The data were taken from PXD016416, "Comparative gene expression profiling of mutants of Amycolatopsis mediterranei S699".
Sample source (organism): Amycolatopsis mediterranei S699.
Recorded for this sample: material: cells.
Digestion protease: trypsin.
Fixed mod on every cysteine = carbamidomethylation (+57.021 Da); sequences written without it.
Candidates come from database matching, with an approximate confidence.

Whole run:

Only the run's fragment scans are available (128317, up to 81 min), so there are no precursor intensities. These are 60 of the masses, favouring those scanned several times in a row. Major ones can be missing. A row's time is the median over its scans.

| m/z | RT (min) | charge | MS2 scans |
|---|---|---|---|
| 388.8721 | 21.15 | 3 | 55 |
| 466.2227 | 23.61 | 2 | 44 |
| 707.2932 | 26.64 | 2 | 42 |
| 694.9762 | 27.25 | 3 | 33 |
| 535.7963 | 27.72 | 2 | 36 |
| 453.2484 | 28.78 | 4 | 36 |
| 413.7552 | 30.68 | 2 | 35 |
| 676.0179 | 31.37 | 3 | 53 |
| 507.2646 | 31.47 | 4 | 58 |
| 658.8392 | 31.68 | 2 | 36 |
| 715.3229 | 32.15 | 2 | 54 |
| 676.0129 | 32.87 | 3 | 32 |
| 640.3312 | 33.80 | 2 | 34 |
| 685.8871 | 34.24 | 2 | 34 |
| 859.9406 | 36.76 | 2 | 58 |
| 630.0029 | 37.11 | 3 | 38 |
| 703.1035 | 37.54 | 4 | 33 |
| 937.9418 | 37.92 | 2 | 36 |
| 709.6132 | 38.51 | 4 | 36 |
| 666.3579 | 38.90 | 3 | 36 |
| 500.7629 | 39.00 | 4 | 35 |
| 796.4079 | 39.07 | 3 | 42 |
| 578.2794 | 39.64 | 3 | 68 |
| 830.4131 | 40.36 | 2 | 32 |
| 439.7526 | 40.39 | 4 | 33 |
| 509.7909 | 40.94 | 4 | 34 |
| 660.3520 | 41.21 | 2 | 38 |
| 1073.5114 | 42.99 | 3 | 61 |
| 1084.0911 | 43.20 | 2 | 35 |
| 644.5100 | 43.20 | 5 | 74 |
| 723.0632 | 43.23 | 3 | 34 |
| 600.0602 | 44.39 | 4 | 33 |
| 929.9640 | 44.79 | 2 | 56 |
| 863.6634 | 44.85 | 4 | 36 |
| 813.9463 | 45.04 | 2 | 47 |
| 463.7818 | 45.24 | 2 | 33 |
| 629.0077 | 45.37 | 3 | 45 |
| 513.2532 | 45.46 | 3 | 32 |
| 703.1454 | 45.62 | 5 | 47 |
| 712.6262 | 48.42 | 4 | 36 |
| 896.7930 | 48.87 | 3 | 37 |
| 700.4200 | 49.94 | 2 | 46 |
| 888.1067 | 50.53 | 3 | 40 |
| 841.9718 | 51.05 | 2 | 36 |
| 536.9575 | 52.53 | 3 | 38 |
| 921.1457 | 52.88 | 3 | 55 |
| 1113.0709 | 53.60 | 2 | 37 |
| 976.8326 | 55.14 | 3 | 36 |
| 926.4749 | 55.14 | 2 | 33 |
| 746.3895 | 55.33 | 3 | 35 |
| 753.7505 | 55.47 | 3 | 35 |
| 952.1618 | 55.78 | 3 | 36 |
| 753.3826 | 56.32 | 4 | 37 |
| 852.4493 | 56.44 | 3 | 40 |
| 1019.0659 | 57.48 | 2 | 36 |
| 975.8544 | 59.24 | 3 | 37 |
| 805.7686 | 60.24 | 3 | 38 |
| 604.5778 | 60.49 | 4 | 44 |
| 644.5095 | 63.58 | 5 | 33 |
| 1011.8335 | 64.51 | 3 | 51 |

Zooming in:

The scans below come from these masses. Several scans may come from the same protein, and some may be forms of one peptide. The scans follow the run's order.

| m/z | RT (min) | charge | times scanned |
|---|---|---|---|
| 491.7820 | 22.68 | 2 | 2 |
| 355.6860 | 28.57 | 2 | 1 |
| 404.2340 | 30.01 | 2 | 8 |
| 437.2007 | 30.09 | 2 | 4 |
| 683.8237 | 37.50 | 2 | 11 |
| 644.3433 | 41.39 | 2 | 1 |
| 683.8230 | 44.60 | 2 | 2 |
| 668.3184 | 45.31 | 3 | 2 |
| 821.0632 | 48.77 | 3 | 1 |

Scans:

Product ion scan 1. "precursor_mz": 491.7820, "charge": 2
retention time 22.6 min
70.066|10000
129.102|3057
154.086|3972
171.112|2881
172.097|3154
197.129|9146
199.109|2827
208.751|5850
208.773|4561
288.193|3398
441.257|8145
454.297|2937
Peptide call: TPSDKPPIK, fairly high
Identified fragments: 70.066 = imm P, 441.257 = y8++, 129.102 = y1-H2O, 454.297 = y4, 171.112 = a2, 199.109 = b2

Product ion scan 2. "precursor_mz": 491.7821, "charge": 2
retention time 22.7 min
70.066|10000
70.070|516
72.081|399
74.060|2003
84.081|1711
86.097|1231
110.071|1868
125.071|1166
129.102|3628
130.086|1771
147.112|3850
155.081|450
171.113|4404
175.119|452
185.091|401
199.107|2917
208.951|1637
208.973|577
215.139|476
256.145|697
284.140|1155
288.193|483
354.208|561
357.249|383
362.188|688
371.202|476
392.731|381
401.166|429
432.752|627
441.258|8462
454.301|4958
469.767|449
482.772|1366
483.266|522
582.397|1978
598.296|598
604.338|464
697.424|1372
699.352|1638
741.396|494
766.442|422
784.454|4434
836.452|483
Same precursor as scan 1 and at about the same time. The peaks in common include scan 1's b2, y4 and y8++.
Peptide call: TPSDKPPIK, high
Identified fragments: 70.066 = imm P, 441.258 = y8++, 454.301 = y4, 784.454 = y7, 171.113 = a2, 147.112 = y1, 129.102 = y1-H2O, 199.107 = b2, 74.060 = a1, 582.397 = y5, 130.086 = y1-NH3, 84.081 = imm K-NH3, 697.424 = y6, 482.772 = prec-H2O++, 86.097 = imm L/I, 362.188 = b7++, 483.266 = prec-NH3++, 836.452 = b8, 401.166 = b4, 766.442 = y7-H2O, 185.091 = int. PS, 357.249 = y3, 392.731 = y7++

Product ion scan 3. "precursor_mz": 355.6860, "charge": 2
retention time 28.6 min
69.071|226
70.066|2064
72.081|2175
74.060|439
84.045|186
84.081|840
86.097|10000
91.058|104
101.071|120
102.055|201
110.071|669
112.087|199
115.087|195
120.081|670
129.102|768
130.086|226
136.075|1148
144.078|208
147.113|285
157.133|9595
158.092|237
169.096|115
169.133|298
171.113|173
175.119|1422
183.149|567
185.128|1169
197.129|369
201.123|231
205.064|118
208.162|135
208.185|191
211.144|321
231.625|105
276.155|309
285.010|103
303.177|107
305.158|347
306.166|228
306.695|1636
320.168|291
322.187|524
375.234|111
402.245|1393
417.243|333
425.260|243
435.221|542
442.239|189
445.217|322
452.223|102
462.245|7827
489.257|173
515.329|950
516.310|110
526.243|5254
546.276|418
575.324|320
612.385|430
Peptide call: no reliable match

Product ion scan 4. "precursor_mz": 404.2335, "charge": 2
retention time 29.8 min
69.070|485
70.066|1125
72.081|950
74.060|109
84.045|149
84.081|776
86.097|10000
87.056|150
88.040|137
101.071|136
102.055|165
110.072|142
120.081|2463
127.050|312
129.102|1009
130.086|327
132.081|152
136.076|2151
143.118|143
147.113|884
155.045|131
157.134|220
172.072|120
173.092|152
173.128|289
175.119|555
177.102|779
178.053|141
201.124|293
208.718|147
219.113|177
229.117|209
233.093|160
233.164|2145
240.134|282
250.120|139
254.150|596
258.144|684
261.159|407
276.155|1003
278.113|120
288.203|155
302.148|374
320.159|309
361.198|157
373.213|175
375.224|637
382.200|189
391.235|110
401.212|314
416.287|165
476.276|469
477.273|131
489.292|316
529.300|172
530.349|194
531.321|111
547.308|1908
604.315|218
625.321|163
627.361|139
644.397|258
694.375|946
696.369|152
Peptide call: IFATVEK, high
Identified fragments: 86.097 = imm L/I, 120.081 = imm F, 233.164 = a2, 547.308 = y5, 129.102 = y1-H2O, 276.155 = y2, 72.081 = imm V, 694.375 = y6, 147.113 = y1, 84.081 = imm K-NH3, 258.144 = y2-H2O, 375.224 = y3, 476.276 = y4, 261.159 = b2, 302.148 = int. FAT-H2O, 130.086 = y1-NH3, 320.159 = int. FAT, 201.124 = int. TV, 173.128 = int. TV-CO, 229.117 = int. VE, 219.113 = int. FA, 529.300 = y5-H2O, 102.055 = imm E, 173.092 = int. AT, 84.045 = imm E-H2O, 74.060 = imm T

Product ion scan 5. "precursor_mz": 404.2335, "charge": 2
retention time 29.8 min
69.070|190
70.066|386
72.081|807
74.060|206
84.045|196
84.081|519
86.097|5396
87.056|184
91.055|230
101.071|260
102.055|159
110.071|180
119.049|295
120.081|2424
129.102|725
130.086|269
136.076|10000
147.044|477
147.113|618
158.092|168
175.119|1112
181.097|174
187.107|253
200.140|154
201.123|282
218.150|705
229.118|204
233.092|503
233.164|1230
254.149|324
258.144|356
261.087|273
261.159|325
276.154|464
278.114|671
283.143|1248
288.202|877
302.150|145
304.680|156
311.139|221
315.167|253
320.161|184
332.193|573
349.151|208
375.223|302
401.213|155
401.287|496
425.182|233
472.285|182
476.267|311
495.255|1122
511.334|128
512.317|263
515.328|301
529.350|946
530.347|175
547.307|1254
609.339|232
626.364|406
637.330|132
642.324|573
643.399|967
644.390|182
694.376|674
Same precursor as scan 4 and at about the same time. The peaks in common include scan 4's b2, y1, y2, y3, y4, y5 and y6.
Peptide call: IFATVEK, high
Identified fragments: 86.097 = imm L/I, 120.081 = imm F, 547.307 = y5, 233.164 = a2, 72.081 = imm V, 129.102 = y1-H2O, 694.376 = y6, 147.113 = y1, 332.193 = b3, 84.081 = imm K-NH3, 276.154 = y2, 258.144 = y2-H2O, 261.159 = b2, 476.267 = y4, 375.223 = y3, 130.086 = y1-NH3, 74.060 = imm T, 84.045 = imm E-H2O, 320.161 = int. FAT, 102.055 = imm E, 302.150 = int. FAT-H2O

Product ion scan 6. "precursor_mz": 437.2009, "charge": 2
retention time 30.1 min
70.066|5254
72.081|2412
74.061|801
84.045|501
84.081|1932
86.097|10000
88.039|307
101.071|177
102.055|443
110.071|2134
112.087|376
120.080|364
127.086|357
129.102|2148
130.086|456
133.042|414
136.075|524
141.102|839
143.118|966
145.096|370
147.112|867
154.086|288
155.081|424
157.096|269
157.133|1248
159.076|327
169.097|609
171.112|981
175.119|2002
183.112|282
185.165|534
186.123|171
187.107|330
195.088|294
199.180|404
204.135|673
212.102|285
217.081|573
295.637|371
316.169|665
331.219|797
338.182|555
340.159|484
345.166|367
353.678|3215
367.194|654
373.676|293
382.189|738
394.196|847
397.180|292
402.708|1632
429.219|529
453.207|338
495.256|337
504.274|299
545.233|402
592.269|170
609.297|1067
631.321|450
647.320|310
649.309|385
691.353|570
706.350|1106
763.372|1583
Peptide call: not identified

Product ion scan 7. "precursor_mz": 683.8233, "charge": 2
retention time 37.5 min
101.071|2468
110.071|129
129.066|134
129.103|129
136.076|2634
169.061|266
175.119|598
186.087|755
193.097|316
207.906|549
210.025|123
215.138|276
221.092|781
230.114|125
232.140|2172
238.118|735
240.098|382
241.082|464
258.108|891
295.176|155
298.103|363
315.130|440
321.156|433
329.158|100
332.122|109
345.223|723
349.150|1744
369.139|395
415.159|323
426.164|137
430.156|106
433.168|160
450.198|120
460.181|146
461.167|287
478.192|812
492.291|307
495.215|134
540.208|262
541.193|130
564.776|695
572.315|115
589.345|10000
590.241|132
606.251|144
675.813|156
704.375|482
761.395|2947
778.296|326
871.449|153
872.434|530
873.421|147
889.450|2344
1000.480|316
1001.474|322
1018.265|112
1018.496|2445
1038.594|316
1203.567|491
Peptide call: YGQEQGDPFLGR, high
Identified fragments: 589.345 = y5, 761.395 = y7, 136.076 = imm Y, 101.071 = imm Q, 1018.496 = y9, 889.450 = y8, 232.140 = y2, 349.150 = b3, 258.108 = int. QE, 478.192 = b4, 221.092 = b2, 186.087 = int. GQ, 345.223 = y3, 564.776 = y10-H2O++, 175.119 = y1, 1203.567 = y11, 704.375 = y6, 315.130 = int. GQE, 321.156 = a3, 240.098 = int. QE-H2O, 778.296 = b7, 1001.474 = y9-NH3, 193.097 = a2, 1000.480 = y9-H2O, 492.291 = y4, 461.167 = b4-NH3, 460.181 = b4-H2O, 606.251 = b5, 230.114 = int. QE-CO, 450.198 = a4, 572.315 = y5-NH3, 332.122 = b3-NH3, 430.156 = int. EQGD

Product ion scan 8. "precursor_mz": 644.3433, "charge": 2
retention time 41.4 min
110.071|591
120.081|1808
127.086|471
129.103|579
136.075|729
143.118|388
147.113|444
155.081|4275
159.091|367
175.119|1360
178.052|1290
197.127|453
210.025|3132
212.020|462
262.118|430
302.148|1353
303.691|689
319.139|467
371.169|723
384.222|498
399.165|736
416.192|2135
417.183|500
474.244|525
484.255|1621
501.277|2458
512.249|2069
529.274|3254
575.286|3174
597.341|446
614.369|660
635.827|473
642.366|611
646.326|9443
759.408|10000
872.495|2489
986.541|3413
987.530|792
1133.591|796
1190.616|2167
Peptide call: PGFNLIATANNR, high
Identified fragments: 759.408 = y7, 646.326 = y6, 155.081 = b2, 986.541 = y9, 529.274 = b5, 575.286 = y5, 872.495 = y8, 1190.616 = y11, 416.192 = b4, 512.249 = b5-NH3, 120.081 = imm F, 175.119 = y1, 302.148 = b3, 1133.591 = y10, 399.165 = b4-NH3, 614.369 = a6, 642.366 = b6, 474.244 = y4, 635.827 = prec-NH3++, 127.086 = a2, 319.139 = int. GFN, 262.118 = int. FN

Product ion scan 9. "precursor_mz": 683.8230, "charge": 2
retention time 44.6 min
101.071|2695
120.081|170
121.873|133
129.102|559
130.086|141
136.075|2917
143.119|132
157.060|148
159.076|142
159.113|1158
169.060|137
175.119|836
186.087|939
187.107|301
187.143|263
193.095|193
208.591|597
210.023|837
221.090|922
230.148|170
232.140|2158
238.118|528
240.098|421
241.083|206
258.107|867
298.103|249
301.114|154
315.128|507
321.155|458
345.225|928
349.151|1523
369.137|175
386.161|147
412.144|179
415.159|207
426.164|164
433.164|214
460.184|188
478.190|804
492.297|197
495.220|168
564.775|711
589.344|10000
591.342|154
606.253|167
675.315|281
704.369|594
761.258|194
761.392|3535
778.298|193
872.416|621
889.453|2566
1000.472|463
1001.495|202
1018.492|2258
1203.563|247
Same precursor as scan 7, but 7 min later. Shared peaks include that scan's y3, y4, y5, y6, y7, y8, y9 and y11.
Peptide call: YGQEQGDPFLGR, high
Identified fragments: 589.344 = y5, 761.392 = y7, 136.075 = imm Y, 101.071 = imm Q, 889.453 = y8, 1018.492 = y9, 232.140 = y2, 349.151 = b3, 186.087 = int. GQ, 345.225 = y3, 221.090 = b2, 258.107 = int. QE, 175.119 = y1, 478.190 = b4, 564.775 = y10-H2O++, 872.416 = y8-NH3, 704.369 = y6, 315.128 = int. GQE, 1000.472 = y9-H2O, 321.155 = a3, 240.098 = int. QE-H2O, 675.315 = prec-NH3++, 1203.563 = y11, 492.297 = y4, 193.095 = a2, 778.298 = b7, 460.184 = b4-H2O, 120.081 = imm F, 606.253 = b5, 301.114 = int. QGD

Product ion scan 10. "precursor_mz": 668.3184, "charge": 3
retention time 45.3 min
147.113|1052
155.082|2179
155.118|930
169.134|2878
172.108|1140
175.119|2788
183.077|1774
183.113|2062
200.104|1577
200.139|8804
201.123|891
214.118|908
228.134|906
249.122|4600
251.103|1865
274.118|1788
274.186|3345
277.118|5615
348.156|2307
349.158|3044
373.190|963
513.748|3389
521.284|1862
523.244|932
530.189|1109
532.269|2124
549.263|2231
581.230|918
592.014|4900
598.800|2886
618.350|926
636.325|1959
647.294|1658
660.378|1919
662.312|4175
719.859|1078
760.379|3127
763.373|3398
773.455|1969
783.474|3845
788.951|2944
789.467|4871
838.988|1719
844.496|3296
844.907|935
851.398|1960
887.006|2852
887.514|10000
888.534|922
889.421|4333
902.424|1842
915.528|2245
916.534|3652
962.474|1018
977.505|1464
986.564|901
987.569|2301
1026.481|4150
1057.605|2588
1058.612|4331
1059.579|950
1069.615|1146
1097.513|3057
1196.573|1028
Peptide call: QADYSLEVAHEIDEEVR, high
Identified fragments: 889.421 = y7, 662.312 = prec-H2O+++, 1026.481 = y8, 763.373 = y13++, 513.748 = y8++, 274.186 = y2, 760.379 = y6, 1097.513 = y9, 598.800 = y10++, 175.119 = y1, 549.263 = y9++, 532.269 = y4, 902.424 = y15++, 183.077 = b2-NH3, 647.294 = y5, 200.104 = b2, 172.108 = a2, 719.859 = y12++, 1196.573 = y10, 844.907 = y14++

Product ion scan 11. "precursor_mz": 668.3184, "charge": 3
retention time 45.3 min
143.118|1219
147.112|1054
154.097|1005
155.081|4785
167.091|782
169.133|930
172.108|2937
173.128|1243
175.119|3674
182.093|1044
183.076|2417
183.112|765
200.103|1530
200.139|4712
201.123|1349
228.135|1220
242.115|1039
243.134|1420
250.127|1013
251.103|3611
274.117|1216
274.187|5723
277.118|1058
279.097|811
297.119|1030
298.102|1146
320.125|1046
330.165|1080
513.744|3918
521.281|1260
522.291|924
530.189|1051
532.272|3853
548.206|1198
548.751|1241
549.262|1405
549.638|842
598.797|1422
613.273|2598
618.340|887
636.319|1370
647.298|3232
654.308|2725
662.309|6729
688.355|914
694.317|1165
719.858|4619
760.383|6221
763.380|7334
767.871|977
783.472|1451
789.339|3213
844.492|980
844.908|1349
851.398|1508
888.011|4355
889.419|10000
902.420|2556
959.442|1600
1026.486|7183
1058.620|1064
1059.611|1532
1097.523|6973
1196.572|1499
The same precursor as scan 10 and at about the same time. The peaks in common include scan 10's y8++, y9, y9++, y10++, y12++, y13++, y14++ and y15++.
Peptide call: QADYSLEVAHEIDEEVR, high
Identified fragments: 889.419 = y7, 763.380 = y13++, 1026.486 = y8, 1097.523 = y9, 662.309 = prec-H2O+++, 760.383 = y6, 274.187 = y2, 719.858 = y12++, 513.744 = y8++, 532.272 = y4, 175.119 = y1, 251.103 = int. YS, 647.298 = y5, 789.339 = b7-H2O, 172.108 = a2, 654.308 = y11-H2O++, 613.273 = b11-H2O++, 902.420 = y15++, 183.076 = b2-NH3, 959.442 = b9-H2O, 200.103 = b2, 598.797 = y10++, 243.134 = int. LE, 549.262 = y9++, 201.123 = int. SL, 844.908 = y14++, 173.128 = int. SL-CO, 548.751 = b10-H2O++, 298.102 = b3-NH3, 330.165 = int. SLE, 182.093 = b2-H2O, 297.119 = b3-H2O, 279.097 = int. DY, 183.112 = int. SL-H2O

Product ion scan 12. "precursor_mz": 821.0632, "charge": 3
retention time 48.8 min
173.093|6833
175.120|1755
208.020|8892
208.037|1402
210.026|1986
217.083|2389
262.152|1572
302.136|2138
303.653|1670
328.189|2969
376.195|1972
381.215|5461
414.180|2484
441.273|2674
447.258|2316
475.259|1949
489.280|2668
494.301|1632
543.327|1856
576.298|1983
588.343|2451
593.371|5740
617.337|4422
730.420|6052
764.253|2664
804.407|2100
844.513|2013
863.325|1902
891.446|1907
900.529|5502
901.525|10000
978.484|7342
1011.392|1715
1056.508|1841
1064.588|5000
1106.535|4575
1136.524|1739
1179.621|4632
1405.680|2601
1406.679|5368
Peptide call: TAEELVFHEPTTGASSDIEQATK, fairly high
Identified fragments: 978.484 = y9, 173.093 = b2, 1106.535 = y11, 1405.680 = y14, 414.180 = int. FHE, 447.258 = y4, 302.136 = b3, 804.407 = y7, 576.298 = y5, 891.446 = y8, 1056.508 = b9, 1136.524 = y21-NH3++

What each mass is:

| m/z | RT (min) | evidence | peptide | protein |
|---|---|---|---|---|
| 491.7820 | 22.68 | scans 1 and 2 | TPSDKPPIK | ftsH |
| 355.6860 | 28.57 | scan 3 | unknown | - |
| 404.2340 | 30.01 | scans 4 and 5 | IFATVEK | ftsH |
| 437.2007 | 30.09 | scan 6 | unknown | - |
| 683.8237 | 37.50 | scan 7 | YGQEQGDPFLGR | ftsH |
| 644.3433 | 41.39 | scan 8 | PGFNLIATANNR | ATPase (A0A9R0P1G7) |
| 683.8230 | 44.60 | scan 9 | YGQEQGDPFLGR | ftsH |
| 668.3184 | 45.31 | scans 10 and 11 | QADYSLEVAHEIDEEVR | ftsH |
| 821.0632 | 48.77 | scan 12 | TAEELVFHEPTTGASSDIEQATK | ftsH |

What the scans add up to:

- Scans 1, 2, 4, 5, 7, 9, 10, 11 and 12: 5 peptides of ATP-dependent zinc metalloprotease FtsH (ftsH, A0A9R0UDY3). These scans cover residues 493-515, 535-546, 551-567, 609-615 and 629-637 of its 799 residues.